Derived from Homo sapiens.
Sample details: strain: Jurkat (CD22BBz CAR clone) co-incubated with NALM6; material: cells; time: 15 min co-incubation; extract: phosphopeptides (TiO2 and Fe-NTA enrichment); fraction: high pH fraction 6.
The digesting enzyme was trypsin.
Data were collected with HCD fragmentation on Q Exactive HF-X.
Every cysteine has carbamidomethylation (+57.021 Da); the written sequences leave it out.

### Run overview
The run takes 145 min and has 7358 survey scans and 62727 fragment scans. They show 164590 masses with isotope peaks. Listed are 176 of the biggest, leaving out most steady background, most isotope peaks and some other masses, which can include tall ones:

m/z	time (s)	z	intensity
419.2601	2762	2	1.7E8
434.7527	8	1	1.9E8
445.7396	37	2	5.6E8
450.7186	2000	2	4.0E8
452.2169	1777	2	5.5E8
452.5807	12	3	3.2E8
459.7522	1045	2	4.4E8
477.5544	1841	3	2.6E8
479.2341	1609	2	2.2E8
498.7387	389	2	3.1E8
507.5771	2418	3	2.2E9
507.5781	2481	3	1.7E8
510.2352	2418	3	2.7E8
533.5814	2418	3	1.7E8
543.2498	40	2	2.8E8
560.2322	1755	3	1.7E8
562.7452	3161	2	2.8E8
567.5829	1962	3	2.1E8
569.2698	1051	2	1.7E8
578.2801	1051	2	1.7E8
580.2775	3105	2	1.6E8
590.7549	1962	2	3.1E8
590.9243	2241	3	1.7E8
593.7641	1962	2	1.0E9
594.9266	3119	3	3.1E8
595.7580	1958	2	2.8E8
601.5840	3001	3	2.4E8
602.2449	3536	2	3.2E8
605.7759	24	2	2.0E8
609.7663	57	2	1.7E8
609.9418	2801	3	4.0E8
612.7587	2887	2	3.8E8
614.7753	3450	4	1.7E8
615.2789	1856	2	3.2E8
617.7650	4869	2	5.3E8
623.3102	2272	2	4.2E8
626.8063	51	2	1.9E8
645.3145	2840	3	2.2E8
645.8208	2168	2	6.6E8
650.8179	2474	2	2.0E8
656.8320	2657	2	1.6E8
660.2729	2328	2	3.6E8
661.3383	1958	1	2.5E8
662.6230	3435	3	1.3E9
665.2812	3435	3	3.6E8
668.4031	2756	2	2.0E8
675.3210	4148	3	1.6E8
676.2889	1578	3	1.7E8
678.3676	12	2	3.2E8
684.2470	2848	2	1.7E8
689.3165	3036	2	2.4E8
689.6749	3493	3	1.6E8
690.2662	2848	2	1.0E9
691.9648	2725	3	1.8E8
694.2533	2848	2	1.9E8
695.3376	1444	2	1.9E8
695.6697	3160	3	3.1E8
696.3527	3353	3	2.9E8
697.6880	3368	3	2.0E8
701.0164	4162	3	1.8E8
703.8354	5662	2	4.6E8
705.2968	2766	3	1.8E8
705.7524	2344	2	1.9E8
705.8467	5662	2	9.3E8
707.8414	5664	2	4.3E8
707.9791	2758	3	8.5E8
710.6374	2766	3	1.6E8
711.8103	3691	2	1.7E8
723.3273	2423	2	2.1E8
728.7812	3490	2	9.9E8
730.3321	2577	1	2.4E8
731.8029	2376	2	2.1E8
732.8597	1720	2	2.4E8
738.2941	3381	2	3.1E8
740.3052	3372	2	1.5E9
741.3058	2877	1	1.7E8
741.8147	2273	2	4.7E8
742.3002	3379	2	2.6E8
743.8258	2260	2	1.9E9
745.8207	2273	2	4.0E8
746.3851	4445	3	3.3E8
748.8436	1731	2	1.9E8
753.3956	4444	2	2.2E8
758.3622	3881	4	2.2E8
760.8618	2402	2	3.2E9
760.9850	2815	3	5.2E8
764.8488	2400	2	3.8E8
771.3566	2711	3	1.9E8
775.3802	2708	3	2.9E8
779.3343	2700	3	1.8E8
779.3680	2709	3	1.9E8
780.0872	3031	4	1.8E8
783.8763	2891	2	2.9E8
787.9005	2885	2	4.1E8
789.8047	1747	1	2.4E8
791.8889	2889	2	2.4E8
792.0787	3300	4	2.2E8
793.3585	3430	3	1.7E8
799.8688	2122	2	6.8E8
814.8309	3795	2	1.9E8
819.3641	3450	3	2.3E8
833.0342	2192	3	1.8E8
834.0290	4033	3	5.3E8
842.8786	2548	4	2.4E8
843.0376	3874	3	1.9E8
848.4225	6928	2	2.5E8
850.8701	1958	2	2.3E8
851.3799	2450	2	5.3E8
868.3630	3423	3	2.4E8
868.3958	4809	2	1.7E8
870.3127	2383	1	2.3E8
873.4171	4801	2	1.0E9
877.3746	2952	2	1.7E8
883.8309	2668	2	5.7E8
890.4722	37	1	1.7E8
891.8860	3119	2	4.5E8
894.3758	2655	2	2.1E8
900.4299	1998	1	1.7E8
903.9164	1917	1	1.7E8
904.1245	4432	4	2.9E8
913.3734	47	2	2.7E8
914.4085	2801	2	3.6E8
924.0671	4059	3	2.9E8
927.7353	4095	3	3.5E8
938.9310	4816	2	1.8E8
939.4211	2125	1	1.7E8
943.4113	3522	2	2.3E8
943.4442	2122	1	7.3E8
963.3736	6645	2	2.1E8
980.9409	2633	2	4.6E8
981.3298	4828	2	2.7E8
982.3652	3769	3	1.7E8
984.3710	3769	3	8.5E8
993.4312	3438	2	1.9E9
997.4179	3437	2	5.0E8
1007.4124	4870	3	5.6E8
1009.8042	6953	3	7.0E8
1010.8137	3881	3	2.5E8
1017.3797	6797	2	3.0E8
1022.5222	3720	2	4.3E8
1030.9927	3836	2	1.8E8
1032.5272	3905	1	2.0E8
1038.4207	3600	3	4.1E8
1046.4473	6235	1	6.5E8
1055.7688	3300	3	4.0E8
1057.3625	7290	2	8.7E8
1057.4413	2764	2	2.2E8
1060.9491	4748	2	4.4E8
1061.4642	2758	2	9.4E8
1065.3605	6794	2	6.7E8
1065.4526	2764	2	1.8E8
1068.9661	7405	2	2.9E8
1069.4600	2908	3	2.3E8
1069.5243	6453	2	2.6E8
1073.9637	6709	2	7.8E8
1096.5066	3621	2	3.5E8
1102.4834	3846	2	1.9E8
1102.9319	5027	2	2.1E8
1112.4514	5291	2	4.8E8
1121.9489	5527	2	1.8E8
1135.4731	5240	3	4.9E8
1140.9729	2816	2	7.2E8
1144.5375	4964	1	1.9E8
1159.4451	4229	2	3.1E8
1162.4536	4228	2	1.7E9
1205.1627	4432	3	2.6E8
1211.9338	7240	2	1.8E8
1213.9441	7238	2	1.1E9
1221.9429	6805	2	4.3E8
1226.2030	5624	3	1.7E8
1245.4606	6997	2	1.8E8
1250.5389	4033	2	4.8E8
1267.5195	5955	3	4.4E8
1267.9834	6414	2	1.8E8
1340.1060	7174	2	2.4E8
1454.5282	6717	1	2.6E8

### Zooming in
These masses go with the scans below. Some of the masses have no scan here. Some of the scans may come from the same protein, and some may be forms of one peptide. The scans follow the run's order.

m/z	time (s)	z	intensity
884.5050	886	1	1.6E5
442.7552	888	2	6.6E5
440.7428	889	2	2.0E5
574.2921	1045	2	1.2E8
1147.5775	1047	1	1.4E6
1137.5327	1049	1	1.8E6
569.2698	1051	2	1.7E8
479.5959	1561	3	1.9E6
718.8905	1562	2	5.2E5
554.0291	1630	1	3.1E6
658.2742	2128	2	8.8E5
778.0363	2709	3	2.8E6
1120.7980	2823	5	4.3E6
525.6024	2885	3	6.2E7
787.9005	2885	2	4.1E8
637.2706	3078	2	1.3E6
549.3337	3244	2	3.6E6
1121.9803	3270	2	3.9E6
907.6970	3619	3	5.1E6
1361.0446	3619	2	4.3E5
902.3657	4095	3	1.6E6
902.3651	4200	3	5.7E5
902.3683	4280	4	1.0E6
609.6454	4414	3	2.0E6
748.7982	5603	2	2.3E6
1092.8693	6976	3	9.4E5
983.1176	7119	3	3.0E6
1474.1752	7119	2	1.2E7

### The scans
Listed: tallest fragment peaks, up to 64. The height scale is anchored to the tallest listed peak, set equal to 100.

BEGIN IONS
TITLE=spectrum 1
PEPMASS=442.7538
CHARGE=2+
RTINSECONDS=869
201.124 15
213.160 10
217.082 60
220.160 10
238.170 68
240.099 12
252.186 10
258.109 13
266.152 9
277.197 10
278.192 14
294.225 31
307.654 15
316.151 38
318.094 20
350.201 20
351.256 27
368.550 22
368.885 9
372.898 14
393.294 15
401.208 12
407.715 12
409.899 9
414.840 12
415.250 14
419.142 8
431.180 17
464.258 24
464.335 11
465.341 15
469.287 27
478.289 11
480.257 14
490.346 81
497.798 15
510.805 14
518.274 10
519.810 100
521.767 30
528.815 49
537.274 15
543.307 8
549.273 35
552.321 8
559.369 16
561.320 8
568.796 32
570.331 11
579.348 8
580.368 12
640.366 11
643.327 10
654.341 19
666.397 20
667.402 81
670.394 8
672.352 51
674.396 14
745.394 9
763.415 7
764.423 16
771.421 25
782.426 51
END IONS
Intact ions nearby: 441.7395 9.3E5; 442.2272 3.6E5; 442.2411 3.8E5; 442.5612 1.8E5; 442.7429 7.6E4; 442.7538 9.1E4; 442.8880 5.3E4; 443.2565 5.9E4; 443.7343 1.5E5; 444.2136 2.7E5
Best match: LVEQYTK(+4.03), strong
Protein: Splicing factor 3A subunit 1 (SF3A1, Q15459)
Annotated peaks: b2 at 213.160; y2 at 252.186; y3 at 415.250; y4 at 543.307; y5-H2O at 654.341; y5 at 672.352; y6 at 771.421

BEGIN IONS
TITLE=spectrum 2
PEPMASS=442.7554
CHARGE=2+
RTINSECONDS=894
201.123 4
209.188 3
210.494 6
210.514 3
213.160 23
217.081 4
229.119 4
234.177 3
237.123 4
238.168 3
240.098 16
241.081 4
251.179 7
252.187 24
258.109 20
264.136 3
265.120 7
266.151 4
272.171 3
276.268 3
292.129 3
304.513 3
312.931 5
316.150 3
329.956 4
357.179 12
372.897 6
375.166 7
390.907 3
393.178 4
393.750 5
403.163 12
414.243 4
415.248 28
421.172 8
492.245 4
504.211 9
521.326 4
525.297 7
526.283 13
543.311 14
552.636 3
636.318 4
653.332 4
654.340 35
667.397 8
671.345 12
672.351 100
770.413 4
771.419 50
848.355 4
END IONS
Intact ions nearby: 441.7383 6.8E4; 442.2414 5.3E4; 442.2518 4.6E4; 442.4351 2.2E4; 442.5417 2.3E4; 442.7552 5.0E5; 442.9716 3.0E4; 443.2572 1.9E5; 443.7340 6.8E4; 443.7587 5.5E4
The same precursor as scan 1 and at about the same time. Shared peaks include that scan's b2, y2, y3, y4, y5 and y6.
Best match: LVEQYTK(+4.03), very strong
Protein: Splicing factor 3A subunit 1 (SF3A1, Q15459)
Annotated peaks: int VE-CO at 201.123; b2 at 213.160; int VE at 229.119; y2-H2O at 234.177; int YT-CO at 237.123; int EQ-H2O at 240.098; y2 at 252.187; int EQ at 258.109; int QY-CO at 264.136; int YT at 265.120; int QY at 292.129; int VEQ at 357.179; int QYT-H2O at 375.166; int QYT at 393.178; int EQY-H2O at 403.163; y3 at 415.248; int EQY at 421.172; y4-H2O at 525.297; y4-NH3 at 526.283; y4 at 543.311; y5-H2O at 654.340; y5 at 672.351; y6 at 771.419

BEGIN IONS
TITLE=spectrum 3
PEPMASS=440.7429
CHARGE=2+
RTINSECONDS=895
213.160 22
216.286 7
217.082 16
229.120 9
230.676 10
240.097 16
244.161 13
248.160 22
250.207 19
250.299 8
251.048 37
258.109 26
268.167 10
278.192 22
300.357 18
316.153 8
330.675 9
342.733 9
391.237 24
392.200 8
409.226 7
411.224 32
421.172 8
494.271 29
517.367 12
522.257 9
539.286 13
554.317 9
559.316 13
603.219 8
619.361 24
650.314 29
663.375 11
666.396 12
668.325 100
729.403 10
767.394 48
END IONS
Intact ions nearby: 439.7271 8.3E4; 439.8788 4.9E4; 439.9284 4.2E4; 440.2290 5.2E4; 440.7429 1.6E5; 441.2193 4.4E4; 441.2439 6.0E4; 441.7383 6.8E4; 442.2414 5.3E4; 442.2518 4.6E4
Against scan 1, this peptide measures about 4.02 Da lighter. Shared peaks include that scan's b2. Shifted by that mass: scan 1's y2 to 248.160, y3 to 411.224, y4 to 539.286, y5 to 668.325, y6 to 767.394.
Best match: LVEQYTK, strong
Protein: Splicing factor 3A subunit 1 (SF3A1, Q15459)
Annotated peaks: b2 at 213.160; y2 at 248.160; y3 at 411.224; int EQY at 421.172; y4-NH3 at 522.257; y4 at 539.286; y5-H2O at 650.314; y5 at 668.325; y6 at 767.394

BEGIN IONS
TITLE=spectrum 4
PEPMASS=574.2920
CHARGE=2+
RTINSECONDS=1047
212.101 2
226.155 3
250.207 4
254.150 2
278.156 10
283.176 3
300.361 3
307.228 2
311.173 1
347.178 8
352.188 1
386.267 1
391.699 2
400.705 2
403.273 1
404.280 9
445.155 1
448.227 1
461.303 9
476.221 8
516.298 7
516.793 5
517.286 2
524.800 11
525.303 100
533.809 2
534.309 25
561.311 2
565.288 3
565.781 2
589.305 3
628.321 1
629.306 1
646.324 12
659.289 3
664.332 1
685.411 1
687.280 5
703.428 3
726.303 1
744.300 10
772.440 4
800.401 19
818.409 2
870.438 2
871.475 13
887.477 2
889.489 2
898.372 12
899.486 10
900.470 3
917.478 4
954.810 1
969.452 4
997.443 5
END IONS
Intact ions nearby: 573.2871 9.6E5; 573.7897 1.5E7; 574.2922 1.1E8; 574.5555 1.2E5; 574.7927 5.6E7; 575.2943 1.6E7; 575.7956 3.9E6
Best match: R(+6.02)DS(+79.97)ELGPGVK(+4.03), very strong
Protein: Formin-like protein 1 (FMNL1, O95466)
Annotated peaks: int GPG at 212.101; y2 at 250.207; int PGV at 254.150; b2 at 278.156; y3 at 307.228; int GPGV at 311.173; b3-H3PO4 at 347.178; y4-H2O at 386.267; b8-H3PO4++ at 400.705; y4 at 404.280; b3 at 445.155; y5 at 461.303; b4-H3PO4 at 476.221; precursor-H3PO4++ at 525.303; precursor-H2O++ at 565.288; precursor-NH3++ at 565.781; b5-H3PO4 at 589.305; b6-H3PO4 at 646.324; a5 at 659.289; b5 at 687.280; y7 at 703.428; b6 at 744.300; b8-H3PO4 at 800.401; y9-H3PO4 at 887.477; b8 at 898.372; a9 at 969.452; b9 at 997.443

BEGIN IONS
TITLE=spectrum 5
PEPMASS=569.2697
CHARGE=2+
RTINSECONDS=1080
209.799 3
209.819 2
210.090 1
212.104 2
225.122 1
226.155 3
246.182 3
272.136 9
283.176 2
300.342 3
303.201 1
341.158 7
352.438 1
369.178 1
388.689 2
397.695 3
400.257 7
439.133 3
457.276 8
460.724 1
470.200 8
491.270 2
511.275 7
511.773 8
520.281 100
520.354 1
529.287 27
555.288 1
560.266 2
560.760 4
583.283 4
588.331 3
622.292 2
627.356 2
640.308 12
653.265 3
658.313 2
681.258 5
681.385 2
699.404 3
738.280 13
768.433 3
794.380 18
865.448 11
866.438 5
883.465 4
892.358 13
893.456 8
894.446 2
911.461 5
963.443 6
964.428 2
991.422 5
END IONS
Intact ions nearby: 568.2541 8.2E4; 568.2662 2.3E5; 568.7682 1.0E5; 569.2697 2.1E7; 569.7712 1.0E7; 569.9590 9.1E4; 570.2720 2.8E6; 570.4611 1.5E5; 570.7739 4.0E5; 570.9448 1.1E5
Best match: RDS(+79.97)ELGPGVK, very strong
Protein: Formin-like protein 1 (FMNL1, O95466)
Annotated peaks: int GPG at 212.104; y2 at 246.182; b2 at 272.136; y3 at 303.201; b3-H3PO4 at 341.158; b7-H3PO4++ at 369.178; b8-H3PO4++ at 397.695; y4 at 400.257; b3 at 439.133; y5 at 457.276; b4-H3PO4 at 470.200; precursor-H3PO4++ at 520.281; precursor-H2O++ at 560.266; precursor-NH3++ at 560.760; b5-H3PO4 at 583.283; b6-H3PO4 at 640.308; a5 at 653.265; b5 at 681.258; y7-H2O at 681.385; y7 at 699.404; b6 at 738.280; y8-H3PO4 at 768.433; b8-H3PO4 at 794.380; b8 at 892.358; b9-H3PO4 at 893.456; b9 at 991.422

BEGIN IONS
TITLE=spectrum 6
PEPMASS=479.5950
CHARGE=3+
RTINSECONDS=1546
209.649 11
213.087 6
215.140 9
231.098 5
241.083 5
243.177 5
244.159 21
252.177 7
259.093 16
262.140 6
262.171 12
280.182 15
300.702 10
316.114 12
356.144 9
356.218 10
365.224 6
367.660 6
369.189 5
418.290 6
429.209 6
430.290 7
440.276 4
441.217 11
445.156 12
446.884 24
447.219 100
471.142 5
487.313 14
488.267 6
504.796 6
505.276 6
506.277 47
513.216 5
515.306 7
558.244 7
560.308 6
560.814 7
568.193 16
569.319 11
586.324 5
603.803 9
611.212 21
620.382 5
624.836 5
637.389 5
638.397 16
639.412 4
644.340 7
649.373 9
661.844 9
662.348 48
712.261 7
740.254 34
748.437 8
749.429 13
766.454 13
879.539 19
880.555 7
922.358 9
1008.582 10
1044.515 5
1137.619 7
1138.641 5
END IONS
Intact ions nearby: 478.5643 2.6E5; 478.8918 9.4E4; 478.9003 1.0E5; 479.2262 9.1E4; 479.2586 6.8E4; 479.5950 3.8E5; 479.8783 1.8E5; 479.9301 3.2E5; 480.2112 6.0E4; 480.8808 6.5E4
Best match: IGEEEIQK(+4.03)PEEK(+4.03), very strong
Protein: Splicing factor 3A subunit 1 (SF3A1, Q15459)
Annotated peaks: y2-H2O at 262.171; y2 at 280.182; int GEE at 316.114; int PEE at 356.144; y7++ at 440.276; int GEEE at 445.156; y4-H2O at 488.267; y8++ at 504.796; y4 at 506.277; b5 at 558.244; y9-H2O++ at 560.308; y9-H2O++ iso1 at 560.814; y9++ at 569.319; y5-H2O at 620.382; y10-H2O++ at 624.836; y5 at 638.397; y11++ at 662.348; y6-H2O at 748.437; y6-NH3 at 749.429; y6 at 766.454; y7 at 879.539; y8 at 1008.582; y9 at 1137.619

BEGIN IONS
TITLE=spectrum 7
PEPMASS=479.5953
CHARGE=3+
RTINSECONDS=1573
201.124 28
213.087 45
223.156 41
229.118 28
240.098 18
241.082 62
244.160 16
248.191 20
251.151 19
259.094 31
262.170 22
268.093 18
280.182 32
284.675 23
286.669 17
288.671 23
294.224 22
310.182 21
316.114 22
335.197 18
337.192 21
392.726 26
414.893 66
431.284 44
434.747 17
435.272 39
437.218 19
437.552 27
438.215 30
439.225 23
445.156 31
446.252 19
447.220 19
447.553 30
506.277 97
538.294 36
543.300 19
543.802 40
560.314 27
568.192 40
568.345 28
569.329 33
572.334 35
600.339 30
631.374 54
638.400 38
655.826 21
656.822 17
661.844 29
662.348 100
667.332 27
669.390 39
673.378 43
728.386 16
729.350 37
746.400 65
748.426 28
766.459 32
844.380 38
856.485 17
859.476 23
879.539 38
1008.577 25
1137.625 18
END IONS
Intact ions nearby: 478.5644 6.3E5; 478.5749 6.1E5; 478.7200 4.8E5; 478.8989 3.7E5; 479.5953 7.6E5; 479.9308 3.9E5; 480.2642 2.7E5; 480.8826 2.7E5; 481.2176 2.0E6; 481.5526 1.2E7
The same precursor as scan 6 and at about the same time. Shared peaks include that scan's y2, y4, y5, y6, y7, y8, y9 and y11++.
Best match: IGEEEIQK(+4.03)PEEK(+4.03), very strong
Protein: Splicing factor 3A subunit 1 (SF3A1, Q15459)
Annotated peaks: y2-H2O at 262.170; y2 at 280.182; int GEE at 316.114; int GEEE at 445.156; y4 at 506.277; y9-H2O++ at 560.314; y5 at 638.400; y11++ at 662.348; y6 at 766.459; y7 at 879.539; y8 at 1008.577; y9 at 1137.625

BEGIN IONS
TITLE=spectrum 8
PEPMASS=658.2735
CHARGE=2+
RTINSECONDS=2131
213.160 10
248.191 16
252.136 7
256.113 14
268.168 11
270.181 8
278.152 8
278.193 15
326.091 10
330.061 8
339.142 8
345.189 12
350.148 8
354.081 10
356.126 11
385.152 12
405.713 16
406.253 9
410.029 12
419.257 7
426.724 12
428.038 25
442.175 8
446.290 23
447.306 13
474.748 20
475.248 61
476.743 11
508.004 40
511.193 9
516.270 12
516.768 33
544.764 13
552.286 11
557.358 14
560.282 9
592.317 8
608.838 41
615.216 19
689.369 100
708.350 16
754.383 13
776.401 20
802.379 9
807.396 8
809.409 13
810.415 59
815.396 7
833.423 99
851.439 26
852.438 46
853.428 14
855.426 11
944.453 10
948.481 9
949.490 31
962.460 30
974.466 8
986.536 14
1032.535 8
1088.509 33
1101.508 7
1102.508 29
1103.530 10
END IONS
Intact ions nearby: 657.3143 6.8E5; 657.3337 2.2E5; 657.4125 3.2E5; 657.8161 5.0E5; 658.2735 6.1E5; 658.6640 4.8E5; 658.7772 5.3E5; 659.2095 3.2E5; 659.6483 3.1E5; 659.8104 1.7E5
Best match: S(+79.97)WEGSPGEQPR(+6.02), very strong
Protein: Coiled-coil domain-containing protein 9 (CCDC9, Q9Y3X0)
Annotated peaks: y2 at 278.193; a2 at 326.091; y6++ at 345.189; b3-H3PO4 at 385.152; y3 at 406.253; b4-H3PO4 at 442.175; y5 at 592.317; y6 at 689.369; y7 at 776.401; y8 at 833.423; y9-H2O at 944.453; y9 at 962.460

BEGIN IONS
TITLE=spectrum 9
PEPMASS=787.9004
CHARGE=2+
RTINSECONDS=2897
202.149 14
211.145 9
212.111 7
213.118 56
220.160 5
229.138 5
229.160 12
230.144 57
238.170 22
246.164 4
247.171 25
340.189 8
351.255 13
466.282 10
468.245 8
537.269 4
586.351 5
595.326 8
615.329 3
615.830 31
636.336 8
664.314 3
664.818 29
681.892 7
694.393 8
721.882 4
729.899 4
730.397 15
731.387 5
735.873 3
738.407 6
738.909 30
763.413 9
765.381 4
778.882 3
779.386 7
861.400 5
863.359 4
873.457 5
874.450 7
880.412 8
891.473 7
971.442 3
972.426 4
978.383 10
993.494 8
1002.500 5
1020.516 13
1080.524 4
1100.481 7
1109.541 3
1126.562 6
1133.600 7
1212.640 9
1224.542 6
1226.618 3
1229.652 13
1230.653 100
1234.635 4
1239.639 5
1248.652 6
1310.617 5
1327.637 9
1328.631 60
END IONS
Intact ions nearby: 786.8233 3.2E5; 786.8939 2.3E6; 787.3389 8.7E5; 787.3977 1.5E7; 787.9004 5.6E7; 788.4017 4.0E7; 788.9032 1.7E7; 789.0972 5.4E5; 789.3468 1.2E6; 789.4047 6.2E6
Best match: NK(+4.03)PLEQS(+79.97)VEDLSK(+4.03), very strong
Protein: Formin-like protein 1 (FMNL1, O95466)
Annotated peaks: int PL at 211.145; y2-H2O at 220.160; b2-H2O at 229.160; b2-NH3 at 230.144; y2 at 238.170; b2 at 247.171; int PLE at 340.189; y3 at 351.255; y4 at 466.282; int PLEQ at 468.245; b5 at 586.351; y5 at 595.326; y11-H3PO4++ at 615.830; y11++ at 664.818; y12-H3PO4++ at 681.892; y6 at 694.393; precursor-H3PO4++ at 738.909; y7-H3PO4 at 763.413; precursor-NH3++ at 779.386; y7 at 861.400; y8-H3PO4 at 891.473; y8-H2O at 971.442; y8-NH3 at 972.426; y9-H3PO4 at 1020.516; y9-H2O at 1100.481; b10-H3PO4 at 1126.562; y10-H3PO4 at 1133.600; b10 at 1224.542; y11-H3PO4 at 1230.653; y11-H2O at 1310.617; y11 at 1328.631

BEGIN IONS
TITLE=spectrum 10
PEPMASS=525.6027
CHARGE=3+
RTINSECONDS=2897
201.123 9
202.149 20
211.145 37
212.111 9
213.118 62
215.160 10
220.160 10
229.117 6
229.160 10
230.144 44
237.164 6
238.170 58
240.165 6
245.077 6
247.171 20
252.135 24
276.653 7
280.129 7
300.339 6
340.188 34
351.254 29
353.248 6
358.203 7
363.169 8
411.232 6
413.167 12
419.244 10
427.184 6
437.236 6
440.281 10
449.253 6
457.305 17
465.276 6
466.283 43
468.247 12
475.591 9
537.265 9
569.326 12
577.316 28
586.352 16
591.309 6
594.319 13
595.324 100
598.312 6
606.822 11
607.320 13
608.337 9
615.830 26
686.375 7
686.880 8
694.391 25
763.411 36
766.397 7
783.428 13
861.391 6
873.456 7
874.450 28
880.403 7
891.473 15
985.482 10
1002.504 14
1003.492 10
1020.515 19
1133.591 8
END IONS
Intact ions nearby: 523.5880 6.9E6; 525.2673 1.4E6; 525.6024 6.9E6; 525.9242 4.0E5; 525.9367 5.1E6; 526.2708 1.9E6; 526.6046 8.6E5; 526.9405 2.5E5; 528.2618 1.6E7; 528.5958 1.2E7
Same neutral mass as scan 9, in a different charge state and at about the same time. Recurring here: that scan's b2, b5, y2, y3, y4, y5, y6 and y7.
Best match: NK(+4.03)PLEQS(+79.97)VEDLSK(+4.03), very strong
Protein: Formin-like protein 1 (FMNL1, O95466)
Annotated peaks: int LS at 201.123; int PL at 211.145; y2-H2O at 220.160; int VE at 229.117; b4++ at 229.160; b2-NH3 at 230.144; y2 at 238.170; int ED at 245.077; b2 at 247.171; int PLE at 340.188; y3 at 351.254; b4-NH3 at 440.281; y4-NH3 at 449.253; b4 at 457.305; y4 at 466.283; int PLEQ at 468.247; b5-NH3 at 569.326; y5-H2O at 577.316; b5 at 586.352; y5 at 595.324; y11-H3PO4++ at 615.830; y6 at 694.391; y7-H3PO4 at 763.411; b7-H3PO4 at 783.428; y7 at 861.391; y8-H3PO4 at 891.473; y9-H3PO4 at 1020.515; y10-H3PO4 at 1133.591

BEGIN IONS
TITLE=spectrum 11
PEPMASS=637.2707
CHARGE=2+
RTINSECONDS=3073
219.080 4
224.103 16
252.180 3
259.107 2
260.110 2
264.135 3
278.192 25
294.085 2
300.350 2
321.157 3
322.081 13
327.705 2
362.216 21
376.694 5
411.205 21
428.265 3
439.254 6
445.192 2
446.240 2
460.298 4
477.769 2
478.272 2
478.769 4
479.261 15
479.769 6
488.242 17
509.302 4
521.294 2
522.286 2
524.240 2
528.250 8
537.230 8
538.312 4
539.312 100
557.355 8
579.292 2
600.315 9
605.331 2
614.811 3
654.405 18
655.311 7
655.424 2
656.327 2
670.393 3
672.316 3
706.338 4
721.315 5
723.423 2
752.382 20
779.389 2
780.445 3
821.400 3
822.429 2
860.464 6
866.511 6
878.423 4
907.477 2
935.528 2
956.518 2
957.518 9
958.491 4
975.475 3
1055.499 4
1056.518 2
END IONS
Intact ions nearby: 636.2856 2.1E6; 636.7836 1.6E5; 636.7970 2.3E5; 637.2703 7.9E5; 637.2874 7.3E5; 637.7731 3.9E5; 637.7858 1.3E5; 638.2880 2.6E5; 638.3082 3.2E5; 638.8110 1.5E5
Best match: EAPGS(+79.97)PPLS(+79.97)PR(+6.02), very strong
Protein: B-cell CLL/lymphoma 9-like protein (BCL9L, Q86UU0)
Annotated peaks: y2 at 278.192; int PGS(+79.97) at 322.081; y6-H3PO4++ at 327.705; y6++ at 376.694; y7-H3PO4++ at 411.205; y3 at 445.192; y4-H3PO4 at 460.298; y9-H3PO4++ at 488.242; y9++ at 537.230; y5-H3PO4 at 557.355; y6-H3PO4 at 654.405; y6 at 752.382; y7-H3PO4 at 821.400; y8-H3PO4 at 878.423; y9-H3PO4 at 975.475

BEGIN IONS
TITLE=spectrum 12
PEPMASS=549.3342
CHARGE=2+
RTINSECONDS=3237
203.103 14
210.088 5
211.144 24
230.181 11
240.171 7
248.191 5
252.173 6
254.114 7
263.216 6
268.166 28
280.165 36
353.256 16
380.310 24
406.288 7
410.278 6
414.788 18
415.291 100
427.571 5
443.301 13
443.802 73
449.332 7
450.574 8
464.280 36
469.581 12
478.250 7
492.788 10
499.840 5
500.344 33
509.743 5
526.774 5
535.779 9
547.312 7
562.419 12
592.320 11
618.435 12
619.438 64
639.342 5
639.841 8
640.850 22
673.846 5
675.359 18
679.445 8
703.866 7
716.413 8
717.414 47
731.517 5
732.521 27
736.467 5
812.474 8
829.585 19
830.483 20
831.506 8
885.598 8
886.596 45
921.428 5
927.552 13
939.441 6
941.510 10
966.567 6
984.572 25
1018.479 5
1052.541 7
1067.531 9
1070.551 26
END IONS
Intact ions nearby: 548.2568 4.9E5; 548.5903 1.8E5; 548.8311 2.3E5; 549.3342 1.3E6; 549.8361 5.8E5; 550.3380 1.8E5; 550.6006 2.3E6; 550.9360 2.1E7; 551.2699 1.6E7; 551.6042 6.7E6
Best match: IGPLGLS(+79.97)PK(+4.03)K(+4.03), very strong
Protein: Large ribosomal subunit protein uL11 (RPL12, P30050)
Annotated peaks: int PL at 211.144; int PK(+4.03) at 230.181; a3 at 240.171; b3 at 268.166; y3 at 380.310; y8-H3PO4++ at 415.291; y9-H3PO4++ at 443.802; y4-H3PO4 at 449.332; y8++ at 464.280; y9++ at 492.788; precursor-H3PO4++ at 500.344; y4 at 547.312; y5-H3PO4 at 562.419; y6-H3PO4 at 619.438; y6 at 717.414; y7-H3PO4 at 732.521; y9-H3PO4 at 886.596; y8 at 927.552; y9-H2O at 966.567; y9 at 984.572

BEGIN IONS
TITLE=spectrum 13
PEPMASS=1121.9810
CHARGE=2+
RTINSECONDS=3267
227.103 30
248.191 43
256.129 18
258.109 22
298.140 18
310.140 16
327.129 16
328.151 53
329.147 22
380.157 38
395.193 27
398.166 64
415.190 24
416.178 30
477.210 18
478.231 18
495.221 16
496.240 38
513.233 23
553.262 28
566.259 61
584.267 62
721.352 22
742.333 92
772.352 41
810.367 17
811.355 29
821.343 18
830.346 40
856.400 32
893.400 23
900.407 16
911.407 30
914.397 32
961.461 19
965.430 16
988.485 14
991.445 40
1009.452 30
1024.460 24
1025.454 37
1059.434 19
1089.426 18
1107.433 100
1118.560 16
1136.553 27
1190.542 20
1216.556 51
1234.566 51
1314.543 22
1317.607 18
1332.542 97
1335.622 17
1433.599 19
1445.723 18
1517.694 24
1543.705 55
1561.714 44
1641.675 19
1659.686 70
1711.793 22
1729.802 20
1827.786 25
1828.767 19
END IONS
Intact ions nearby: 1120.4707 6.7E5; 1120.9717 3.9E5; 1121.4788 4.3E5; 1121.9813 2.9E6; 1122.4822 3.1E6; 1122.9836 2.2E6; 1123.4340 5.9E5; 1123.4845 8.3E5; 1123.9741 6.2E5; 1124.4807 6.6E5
Best match: EGAASPAPETPQPTS(+79.97)PETS(+79.97)PK(+4.03), very strong
Protein: Coiled-coil domain-containing protein 9 (CCDC9, Q9Y3X0)
Annotated peaks: int PE at 227.103; y2 at 248.191; int ASP at 256.129; b3 at 258.109; int APE at 298.140; int PET-H2O at 310.140; int PET at 328.151; b4 at 329.147; int PAPE at 395.193; b5-H2O at 398.166; y3 at 415.190; b5 at 416.178; b6-H2O at 495.221; int PAPET at 496.240; b6 at 513.233; int PETPQ at 553.262; b7-H2O at 566.259; b7 at 584.267; y6 at 742.333; b9 at 810.367; y7-H3PO4 at 811.355; y14-H2O++ at 821.343; y14++ at 830.346; b10-H2O at 893.400; b10 at 911.407; y16++ at 914.397; y9-H3PO4 at 1009.452; y9-H2O at 1089.426; y9 at 1107.433; b13-NH3 at 1216.556; y11-H3PO4 at 1234.566; y11-H2O at 1314.543; b14-NH3 at 1317.607; y11 at 1332.542; y12-H3PO4 at 1335.622; y12 at 1433.599; y14-H3PO4 at 1561.714; y14-H2O at 1641.675; y14 at 1659.686; y16-H3PO4 at 1729.802; y16 at 1827.786; b18 at 1828.767

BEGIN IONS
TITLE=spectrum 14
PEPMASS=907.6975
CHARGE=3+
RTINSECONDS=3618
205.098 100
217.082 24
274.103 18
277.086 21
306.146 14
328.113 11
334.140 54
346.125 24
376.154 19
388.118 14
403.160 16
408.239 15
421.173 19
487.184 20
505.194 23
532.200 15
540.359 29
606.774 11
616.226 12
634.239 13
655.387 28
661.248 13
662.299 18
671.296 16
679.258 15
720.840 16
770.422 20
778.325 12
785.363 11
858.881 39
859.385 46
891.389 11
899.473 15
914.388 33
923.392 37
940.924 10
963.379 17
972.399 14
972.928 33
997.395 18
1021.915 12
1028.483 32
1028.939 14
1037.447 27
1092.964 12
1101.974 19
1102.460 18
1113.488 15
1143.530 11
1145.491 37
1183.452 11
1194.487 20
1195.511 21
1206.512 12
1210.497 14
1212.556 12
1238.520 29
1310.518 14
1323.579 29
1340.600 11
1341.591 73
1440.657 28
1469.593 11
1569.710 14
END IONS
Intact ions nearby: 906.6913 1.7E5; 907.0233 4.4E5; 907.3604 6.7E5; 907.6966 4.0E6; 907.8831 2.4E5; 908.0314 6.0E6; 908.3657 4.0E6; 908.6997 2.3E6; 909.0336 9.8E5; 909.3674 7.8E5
Best match: FGESEEVEM(+15.99)EVES(+79.97)DEEDDK(+4.03)QEK(+4.03), very strong
Protein: Splicing factor 3A subunit 1 (SF3A1, Q15459)
Annotated peaks: b2 at 205.098; int ES at 217.082; int GES at 274.103; int EM(+15.99) at 277.086; a3 at 306.146; int ESE-H2O at 328.113; b3 at 334.140; int ESE at 346.125; int VEM(+15.99) at 376.154; b4-H2O at 403.160; y3 at 408.239; b4 at 421.173; int EVEM(+15.99) at 505.194; b5-H2O at 532.200; y4 at 540.359; y10-H3PO4++ at 606.774; y5 at 655.387; b6-H2O at 661.248; y11-H3PO4++ at 671.296; b6 at 679.258; y12-H3PO4++ at 720.840; y6 at 770.422; b7 at 778.325; y13-H3PO4++ at 785.363; y14-H3PO4++ at 858.881; y14-H3PO4++ iso1 at 859.385; y15-H3PO4++ at 923.392; y15-H2O++ at 963.379; y16-H3PO4++ at 972.928; y16++ at 1021.915; y17-H3PO4++ at 1037.447; y18-H3PO4++ at 1101.974; y9 at 1143.530; y19-H3PO4++ at 1145.491; b10 at 1183.452; y19++ at 1194.487; y10-H3PO4 at 1212.556; y21-H3PO4++ at 1238.520; y10 at 1310.518; y11-H3PO4 at 1341.591; y12-H3PO4 at 1440.657; y13-H3PO4 at 1569.710

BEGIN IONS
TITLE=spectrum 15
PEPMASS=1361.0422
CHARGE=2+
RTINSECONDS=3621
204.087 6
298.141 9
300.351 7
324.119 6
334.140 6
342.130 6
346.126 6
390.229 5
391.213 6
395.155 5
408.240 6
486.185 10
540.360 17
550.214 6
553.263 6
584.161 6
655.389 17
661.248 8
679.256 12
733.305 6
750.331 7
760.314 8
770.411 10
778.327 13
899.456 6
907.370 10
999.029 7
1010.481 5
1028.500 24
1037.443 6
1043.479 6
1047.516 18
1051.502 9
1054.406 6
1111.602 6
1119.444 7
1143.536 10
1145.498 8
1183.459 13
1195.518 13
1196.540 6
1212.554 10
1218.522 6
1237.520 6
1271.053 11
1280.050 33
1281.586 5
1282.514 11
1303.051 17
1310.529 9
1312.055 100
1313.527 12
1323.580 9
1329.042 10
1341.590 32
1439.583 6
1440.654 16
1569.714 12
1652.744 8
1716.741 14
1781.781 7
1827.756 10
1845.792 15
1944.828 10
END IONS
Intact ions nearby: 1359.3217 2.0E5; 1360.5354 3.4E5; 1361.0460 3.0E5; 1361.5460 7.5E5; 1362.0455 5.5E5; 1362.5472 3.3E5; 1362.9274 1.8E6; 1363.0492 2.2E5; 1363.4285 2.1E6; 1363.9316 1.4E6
Same neutral mass as scan 14, at another charge and at about the same time. The peaks in common include scan 14's b7, b10, y3, y4, y5, y6, y9 and y10.
Best match: FGESEEVEM(+15.99)EVES(+79.97)DEEDDK(+4.03)QEK(+4.03), very strong
Protein: Splicing factor 3A subunit 1 (SF3A1, Q15459)
Annotated peaks: b3 at 334.140; int ESE at 346.126; y3-H2O at 390.229; y3-NH3 at 391.213; y3 at 408.240; y4 at 540.360; b5 at 550.214; y5 at 655.389; b6-H2O at 661.248; b6 at 679.256; a7 at 750.331; b7-H2O at 760.314; y6 at 770.411; b7 at 778.327; y7 at 899.456; b8 at 907.370; y8-H2O at 1010.481; y8 at 1028.500; y17-H3PO4++ at 1037.443; b9 at 1054.406; b10-CH4SO at 1119.444; y9 at 1143.536; y19-H3PO4++ at 1145.498; b10 at 1183.459; y10-H3PO4 at 1212.554; b11-CH4SO at 1218.522; b11 at 1282.514; y10 at 1310.529; precursor-H3PO4++ at 1312.055; precursor-CH4SO++ at 1329.042; y11-H3PO4 at 1341.590; y11 at 1439.583; y12-H3PO4 at 1440.654; y13-H3PO4 at 1569.714; y14-H3PO4 at 1716.741; y15-H3PO4 at 1845.792; y16-H3PO4 at 1944.828

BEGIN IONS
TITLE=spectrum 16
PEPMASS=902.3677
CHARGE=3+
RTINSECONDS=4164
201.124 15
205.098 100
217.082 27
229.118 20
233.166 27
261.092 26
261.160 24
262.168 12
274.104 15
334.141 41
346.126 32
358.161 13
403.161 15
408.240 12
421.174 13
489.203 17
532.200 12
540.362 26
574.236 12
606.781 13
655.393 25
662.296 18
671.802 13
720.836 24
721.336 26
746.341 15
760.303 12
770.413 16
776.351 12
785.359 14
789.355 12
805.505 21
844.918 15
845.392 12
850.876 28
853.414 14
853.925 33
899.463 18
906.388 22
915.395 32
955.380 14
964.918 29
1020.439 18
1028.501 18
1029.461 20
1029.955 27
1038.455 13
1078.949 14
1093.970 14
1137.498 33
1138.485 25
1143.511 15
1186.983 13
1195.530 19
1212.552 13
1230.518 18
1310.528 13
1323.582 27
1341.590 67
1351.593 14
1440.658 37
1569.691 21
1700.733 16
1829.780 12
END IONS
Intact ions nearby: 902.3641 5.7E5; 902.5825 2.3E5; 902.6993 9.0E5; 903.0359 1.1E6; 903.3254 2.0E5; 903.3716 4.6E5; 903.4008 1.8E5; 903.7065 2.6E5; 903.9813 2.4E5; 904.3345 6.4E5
Against scan 15, the neutral mass is about 15.99 Da lighter. The peaks in common include scan 15's b3, y3, y4, y5, y6, y7, y8 and y10.
Best match: FGESEEVEMEVES(+79.97)DEEDDK(+4.03)QEK(+4.03), very strong
Protein: Splicing factor 3A subunit 1 (SF3A1, Q15459)
Annotated peaks: int EV-CO at 201.124; b2 at 205.098; int ES at 217.082; int EV at 229.118; int EM at 261.092; y2-H2O at 262.168; int GES at 274.104; b3 at 334.141; int ESE at 346.126; int EEV at 358.161; b4-H2O at 403.161; y3 at 408.240; b4 at 421.174; int EVEM at 489.203; b5-H2O at 532.200; y4 at 540.362; y10-H3PO4++ at 606.781; y5 at 655.393; y12-H3PO4++ at 720.836; y12-H3PO4++ iso1 at 721.336; y6 at 770.413; y13-H3PO4++ at 785.359; y14-H3PO4++ at 850.876; y7 at 899.463; y15-H3PO4++ at 915.395; y15-H2O++ at 955.380; y8 at 1028.501; y17-H3PO4++ at 1029.461; y17-H3PO4++ iso1 at 1029.955; y18-H3PO4++ at 1093.970; y19-H3PO4++ at 1137.498; y10-H3PO4 at 1212.552; y21-H3PO4++ at 1230.518; y10 at 1310.528; y11-H3PO4 at 1341.590; y12-H3PO4 at 1440.658; y13-H3PO4 at 1569.691; y14-H3PO4 at 1700.733; y15-H3PO4 at 1829.780

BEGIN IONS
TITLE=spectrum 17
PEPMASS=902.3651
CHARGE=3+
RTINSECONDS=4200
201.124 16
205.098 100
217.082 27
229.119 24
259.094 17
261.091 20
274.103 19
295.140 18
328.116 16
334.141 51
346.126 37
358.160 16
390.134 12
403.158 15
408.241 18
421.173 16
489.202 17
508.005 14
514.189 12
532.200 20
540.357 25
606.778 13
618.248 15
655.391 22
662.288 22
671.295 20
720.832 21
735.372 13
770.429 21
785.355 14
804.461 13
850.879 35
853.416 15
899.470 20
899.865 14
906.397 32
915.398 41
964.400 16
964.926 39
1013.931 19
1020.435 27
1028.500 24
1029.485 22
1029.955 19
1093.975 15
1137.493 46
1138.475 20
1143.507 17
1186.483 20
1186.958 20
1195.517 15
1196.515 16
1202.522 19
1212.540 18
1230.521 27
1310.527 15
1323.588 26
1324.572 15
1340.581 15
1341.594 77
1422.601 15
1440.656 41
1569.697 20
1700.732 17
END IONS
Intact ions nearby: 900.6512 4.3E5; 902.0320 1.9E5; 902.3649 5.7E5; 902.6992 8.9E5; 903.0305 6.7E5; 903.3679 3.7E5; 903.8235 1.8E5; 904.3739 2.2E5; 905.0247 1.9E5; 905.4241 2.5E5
The same precursor as scan 16. The peaks in common include scan 16's b2, b3, b4, y3, y4, y5, y8 and y10.
Best match: FGESEEVEMEVES(+79.97)DEEDDK(+4.03)QEK(+4.03), very strong
Protein: Splicing factor 3A subunit 1 (SF3A1, Q15459)
Annotated peaks: int EV-CO at 201.124; b2 at 205.098; int ES at 217.082; int EV at 229.119; int EE at 259.094; int EM at 261.091; int GES at 274.103; int ESE-H2O at 328.116; b3 at 334.141; int ESE at 346.126; int EEV at 358.160; int EME at 390.134; b4-H2O at 403.158; y3 at 408.241; b4 at 421.173; int EVEM at 489.202; b5-H2O at 532.200; y4 at 540.357; y10-H3PO4++ at 606.778; y5 at 655.391; y11-H3PO4++ at 671.295; y12-H3PO4++ at 720.832; y13-H3PO4++ at 785.355; y14-H3PO4++ at 850.879; y14++ at 899.865; y15-H3PO4++ at 915.398; y16-H3PO4++ at 964.926; y16++ at 1013.931; y8 at 1028.500; y18-H3PO4++ at 1093.975; y19-H3PO4++ at 1137.493; y19++ at 1186.483; y10-H3PO4 at 1212.540; y21-H3PO4++ at 1230.521; y10 at 1310.527; y11-H3PO4 at 1341.594; y12-H3PO4 at 1440.656; y13-H3PO4 at 1569.697; y14-H3PO4 at 1700.732

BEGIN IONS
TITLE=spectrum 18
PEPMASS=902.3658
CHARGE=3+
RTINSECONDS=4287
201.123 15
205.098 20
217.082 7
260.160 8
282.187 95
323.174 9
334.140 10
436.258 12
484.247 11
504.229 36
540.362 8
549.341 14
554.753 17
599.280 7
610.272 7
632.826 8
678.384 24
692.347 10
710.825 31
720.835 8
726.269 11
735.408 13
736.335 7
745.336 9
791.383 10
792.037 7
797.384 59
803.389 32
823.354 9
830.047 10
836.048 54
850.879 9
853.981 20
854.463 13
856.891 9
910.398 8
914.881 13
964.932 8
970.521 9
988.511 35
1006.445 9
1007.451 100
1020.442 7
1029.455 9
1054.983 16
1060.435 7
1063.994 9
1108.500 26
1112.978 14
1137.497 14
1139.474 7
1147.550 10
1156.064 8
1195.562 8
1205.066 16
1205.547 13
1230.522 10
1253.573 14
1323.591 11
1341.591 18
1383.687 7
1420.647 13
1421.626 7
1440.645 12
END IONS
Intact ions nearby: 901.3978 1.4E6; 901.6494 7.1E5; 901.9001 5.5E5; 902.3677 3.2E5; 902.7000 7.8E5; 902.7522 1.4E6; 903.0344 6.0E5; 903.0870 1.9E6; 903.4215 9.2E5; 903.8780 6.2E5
Same precursor as scan 17. Shared peaks include scan 17's b2, b3 and y4.
Best match: FGESEEVEMEVES(+79.97)DEEDDK(+4.03)QEK(+4.03), weak
Protein: Splicing factor 3A subunit 1 (SF3A1, Q15459), if the peptide is right
Annotated peaks: b2 at 205.098; b3 at 334.140; y4 at 540.362; y12-H3PO4++ at 720.835; y14-H3PO4++ at 850.879; y16-H3PO4++ at 964.932; y17-H3PO4++ at 1029.455; y19-H3PO4++ at 1137.497; y21-H3PO4++ at 1230.522; y11-H3PO4 at 1341.591; y12-H3PO4 at 1440.645

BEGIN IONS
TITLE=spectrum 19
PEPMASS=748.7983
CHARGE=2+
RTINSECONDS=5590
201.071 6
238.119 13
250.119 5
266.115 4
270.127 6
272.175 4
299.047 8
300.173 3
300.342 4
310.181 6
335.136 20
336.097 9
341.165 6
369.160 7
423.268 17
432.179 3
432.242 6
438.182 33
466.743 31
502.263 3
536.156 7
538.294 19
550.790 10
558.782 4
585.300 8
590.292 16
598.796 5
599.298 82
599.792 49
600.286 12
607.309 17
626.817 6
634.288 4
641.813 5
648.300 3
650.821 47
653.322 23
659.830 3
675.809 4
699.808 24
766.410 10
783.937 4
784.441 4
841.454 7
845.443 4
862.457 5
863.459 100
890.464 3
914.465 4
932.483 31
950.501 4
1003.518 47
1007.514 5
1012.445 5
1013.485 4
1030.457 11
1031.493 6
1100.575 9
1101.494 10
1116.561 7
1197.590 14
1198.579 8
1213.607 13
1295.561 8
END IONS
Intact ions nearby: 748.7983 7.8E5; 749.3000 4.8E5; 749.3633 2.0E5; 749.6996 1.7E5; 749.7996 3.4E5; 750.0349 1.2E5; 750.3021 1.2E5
Best match: MS(+79.97)PAS(+79.97)PIDDIER(+6.02), very strong
Protein: ELL-associated factor 2 (EAF2, Q96CJ1)
Annotated peaks: b2-H3PO4 at 201.071; b2 at 299.047; y2 at 310.181; int S(+79.97)PA at 336.097; b4-H3PO4 at 369.160; y3 at 423.268; y8-H3PO4++ at 466.743; y9-H3PO4++ at 502.263; b5-H3PO4 at 536.156; y4 at 538.294; y10-H3PO4++ at 550.790; y11-H3PO4++ at 634.288; y5 at 653.322; precursor-H3PO4++ at 699.808; y6 at 766.410; y7-H2O at 845.443; y7 at 863.459; y8-H3PO4 at 932.483; y9-H3PO4 at 1003.518; y8-H2O at 1012.445; y8 at 1030.457; y10-H3PO4 at 1100.575; y9 at 1101.494

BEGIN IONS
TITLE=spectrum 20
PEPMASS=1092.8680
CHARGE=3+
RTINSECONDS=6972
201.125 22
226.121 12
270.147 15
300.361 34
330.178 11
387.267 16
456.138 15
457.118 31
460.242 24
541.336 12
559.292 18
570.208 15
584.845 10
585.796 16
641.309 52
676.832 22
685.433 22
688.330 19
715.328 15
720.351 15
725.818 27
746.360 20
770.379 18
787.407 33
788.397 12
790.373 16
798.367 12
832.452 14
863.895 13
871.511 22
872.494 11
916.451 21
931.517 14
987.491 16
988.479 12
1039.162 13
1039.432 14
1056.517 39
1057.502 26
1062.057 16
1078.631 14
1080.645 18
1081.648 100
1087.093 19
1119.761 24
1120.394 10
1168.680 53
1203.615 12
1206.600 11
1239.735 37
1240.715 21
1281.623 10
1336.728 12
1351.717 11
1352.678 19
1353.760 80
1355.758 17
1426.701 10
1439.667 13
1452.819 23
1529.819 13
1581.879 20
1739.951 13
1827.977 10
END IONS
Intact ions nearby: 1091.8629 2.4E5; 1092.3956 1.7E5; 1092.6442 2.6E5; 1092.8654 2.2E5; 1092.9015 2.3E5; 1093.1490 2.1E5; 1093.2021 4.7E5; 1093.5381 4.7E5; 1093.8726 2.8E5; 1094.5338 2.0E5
Best match: FPSNLEVEAS(+79.97)PQASSAEVNASPLWNLAHVK(+4.03), strong
Protein: STAGA complex 65 subunit gamma (SUPT7L, O94864)
Annotated peaks: int PQ at 226.121; y3 at 387.267; y9++ at 541.336; b5 at 559.292; y10++ at 584.845; y6 at 685.433; b6 at 688.330; b7-NH3 at 770.379; b7 at 787.407; y7 at 871.511; b8 at 916.451; b9 at 987.491; b10-H3PO4 at 1056.517; y20++ at 1062.057; y9 at 1081.648; y10 at 1168.680; y11 at 1239.735; b12-H3PO4 at 1281.623; y12-NH3 at 1336.728; b13-H3PO4 at 1352.678; y12 at 1353.760; b14-H3PO4 at 1439.667; y13 at 1452.819; y14 at 1581.879; y16 at 1739.951

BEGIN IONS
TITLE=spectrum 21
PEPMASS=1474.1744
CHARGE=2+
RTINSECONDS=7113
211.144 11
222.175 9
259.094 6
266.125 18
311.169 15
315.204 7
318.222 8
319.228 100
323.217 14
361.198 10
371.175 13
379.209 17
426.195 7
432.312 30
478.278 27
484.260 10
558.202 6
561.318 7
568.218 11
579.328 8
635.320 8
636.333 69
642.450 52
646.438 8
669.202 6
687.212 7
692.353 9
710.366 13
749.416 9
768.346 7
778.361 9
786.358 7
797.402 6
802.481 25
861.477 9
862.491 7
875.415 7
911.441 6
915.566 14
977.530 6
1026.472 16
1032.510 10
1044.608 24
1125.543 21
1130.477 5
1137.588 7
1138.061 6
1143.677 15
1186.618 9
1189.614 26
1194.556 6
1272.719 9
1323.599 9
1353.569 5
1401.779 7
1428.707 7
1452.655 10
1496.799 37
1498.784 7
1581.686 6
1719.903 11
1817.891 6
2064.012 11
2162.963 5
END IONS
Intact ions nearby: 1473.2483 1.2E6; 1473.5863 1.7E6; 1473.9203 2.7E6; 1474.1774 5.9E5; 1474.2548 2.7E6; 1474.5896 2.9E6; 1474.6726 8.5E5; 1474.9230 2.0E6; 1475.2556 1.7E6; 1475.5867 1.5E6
Best match: TEESEPLPSCPGS(+79.97)PPLPDDLLPLDCK(+4.03), strong
Protein: STAGA complex 65 subunit gamma (SUPT7L, O94864)
Annotated peaks: y2 at 311.169; y3 at 426.195; b5-H2O at 558.202; y5 at 636.333; y6 at 749.416; b7-H2O at 768.346; b7 at 786.358; y7 at 862.491; y8 at 977.530; y19-H3PO4++ at 1032.510; b10 at 1130.477; y21-H3PO4++ at 1137.588; y10 at 1189.614; b13-H3PO4 at 1353.569; y13 at 1496.799; y16-H3PO4 at 1719.903; y16 at 1817.891; y19-H3PO4 at 2064.012

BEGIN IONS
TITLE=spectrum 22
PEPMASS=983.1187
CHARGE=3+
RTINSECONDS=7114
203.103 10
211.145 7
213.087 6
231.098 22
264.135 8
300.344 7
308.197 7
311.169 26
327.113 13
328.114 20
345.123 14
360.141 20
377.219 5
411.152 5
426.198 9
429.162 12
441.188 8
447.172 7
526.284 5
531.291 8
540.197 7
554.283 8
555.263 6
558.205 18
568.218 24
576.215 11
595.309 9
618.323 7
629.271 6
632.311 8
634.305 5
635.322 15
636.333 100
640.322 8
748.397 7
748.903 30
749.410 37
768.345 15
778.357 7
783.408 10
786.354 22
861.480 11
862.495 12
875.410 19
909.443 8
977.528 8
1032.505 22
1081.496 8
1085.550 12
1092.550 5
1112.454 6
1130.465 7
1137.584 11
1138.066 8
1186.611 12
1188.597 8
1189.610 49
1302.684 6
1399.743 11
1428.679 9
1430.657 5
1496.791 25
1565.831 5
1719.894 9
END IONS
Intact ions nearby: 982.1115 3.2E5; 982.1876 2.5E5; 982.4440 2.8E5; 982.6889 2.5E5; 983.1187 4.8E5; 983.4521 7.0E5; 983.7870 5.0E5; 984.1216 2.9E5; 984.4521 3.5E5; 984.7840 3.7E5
Same neutral mass as scan 21, in a different charge state and at about the same time. The peaks in common include that scan's y2, y3, y5, y6, y7, y8, y10 and y13.
Best match: TEESEPLPSCPGS(+79.97)PPLPDDLLPLDCK(+4.03), very strong
Protein: STAGA complex 65 subunit gamma (SUPT7L, O94864)
Annotated peaks: a2 at 203.103; int PL at 211.145; b2-H2O at 213.087; b2 at 231.098; int PLP at 308.197; y2 at 311.169; int PSC-H2O at 327.113; int PDD at 328.114; int PSC at 345.123; b3 at 360.141; y3 at 426.198; b4-H2O at 429.162; b4 at 447.172; int PDDLL at 554.283; int PLPSC at 555.263; b5-H2O at 558.205; b5 at 576.215; y10++ at 595.309; y5-H2O at 618.323; int PGS(+79.97)PPL at 629.271; y5 at 636.333; y13++ at 748.903; y6 at 749.410; b7-H2O at 768.345; y14-H3PO4++ at 783.408; b7 at 786.354; y7 at 862.495; y16++ at 909.443; y8 at 977.528; y19-H3PO4++ at 1032.505; y19++ at 1081.496; y9 at 1092.550; b10-H2O at 1112.454; b10 at 1130.465; y21-H3PO4++ at 1137.584; y10 at 1189.610; y11 at 1302.684; y12 at 1399.743; y13 at 1496.791; y14-H3PO4 at 1565.831; y16-H3PO4 at 1719.894

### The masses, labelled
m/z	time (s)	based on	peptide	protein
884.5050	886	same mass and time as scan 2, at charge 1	LVEQYTK(+4.03)	SF3A1
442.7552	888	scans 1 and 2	LVEQYTK(+4.03)	SF3A1
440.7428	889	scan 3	LVEQYTK	SF3A1
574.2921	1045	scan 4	R(+6.02)DS(+79.97)ELGPGVK(+4.03)	FMNL1
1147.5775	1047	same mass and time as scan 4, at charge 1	R(+6.02)DS(+79.97)ELGPGVK(+4.03)	FMNL1
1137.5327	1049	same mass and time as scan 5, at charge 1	RDS(+79.97)ELGPGVK	FMNL1
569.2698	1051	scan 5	RDS(+79.97)ELGPGVK	FMNL1
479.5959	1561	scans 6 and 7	IGEEEIQK(+4.03)PEEK(+4.03)	SF3A1
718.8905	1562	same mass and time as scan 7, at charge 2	IGEEEIQK(+4.03)PEEK(+4.03)	SF3A1
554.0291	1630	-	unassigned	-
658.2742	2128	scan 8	S(+79.97)WEGSPGEQPR(+6.02)	CCDC9
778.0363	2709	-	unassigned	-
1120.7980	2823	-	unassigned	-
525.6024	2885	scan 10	NK(+4.03)PLEQS(+79.97)VEDLSK(+4.03)	FMNL1
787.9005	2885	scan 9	NK(+4.03)PLEQS(+79.97)VEDLSK(+4.03)	FMNL1
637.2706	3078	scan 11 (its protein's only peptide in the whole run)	EAPGS(+79.97)PPLS(+79.97)PR(+6.02)	BCL9L (rests on one peptide)
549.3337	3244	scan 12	IGPLGLS(+79.97)PK(+4.03)K(+4.03)	RPL12
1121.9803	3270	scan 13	EGAASPAPETPQPTS(+79.97)PETS(+79.97)PK(+4.03)	CCDC9
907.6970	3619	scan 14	FGESEEVEM(+15.99)EVES(+79.97)DEEDDK(+4.03)QEK(+4.03)	SF3A1
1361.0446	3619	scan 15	FGESEEVEM(+15.99)EVES(+79.97)DEEDDK(+4.03)QEK(+4.03)	SF3A1
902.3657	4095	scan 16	FGESEEVEMEVES(+79.97)DEEDDK(+4.03)QEK(+4.03)	SF3A1
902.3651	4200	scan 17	FGESEEVEMEVES(+79.97)DEEDDK(+4.03)QEK(+4.03)	SF3A1
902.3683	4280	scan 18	FGESEEVEMEVES(+79.97)DEEDDK(+4.03)QEK(+4.03) (uncertain)	SF3A1, if the peptide is right
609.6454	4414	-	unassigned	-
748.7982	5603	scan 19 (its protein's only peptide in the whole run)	MS(+79.97)PAS(+79.97)PIDDIER(+6.02)	EAF2 (rests on one peptide)
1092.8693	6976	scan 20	FPSNLEVEAS(+79.97)PQASSAEVNASPLWNLAHVK(+4.03)	SUPT7L
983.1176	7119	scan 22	TEESEPLPSCPGS(+79.97)PPLPDDLLPLDCK(+4.03)	SUPT7L
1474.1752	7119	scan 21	TEESEPLPSCPGS(+79.97)PPLPDDLLPLDCK(+4.03)	SUPT7L

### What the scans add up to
- Scans 1, 2, 3, 6, 7, 14, 15, 16 and 17: 3 peptides of Splicing factor 3A subunit 1 (SF3A1, Q15459). These scans cover residues 211-217, 317-338 and 488-499 of its 793 residues. Scan 18 may belong here too.
- Scans 4, 5, 9 and 10: 2 peptides of Formin-like protein 1 (FMNL1, O95466). These scans cover residues 178-190 and 622-631 of its 1100 residues.
- Scans 8 and 13: 2 peptides of Coiled-coil domain-containing protein 9 (CCDC9, Q9Y3X0). These scans cover residues 111-121 and 372-392 of its 531 residues.
- Scans 20, 21 and 22: 2 peptides of STAGA complex 65 subunit gamma (SUPT7L, O94864). These scans cover residues 96-121 and 314-343 of its 414 residues.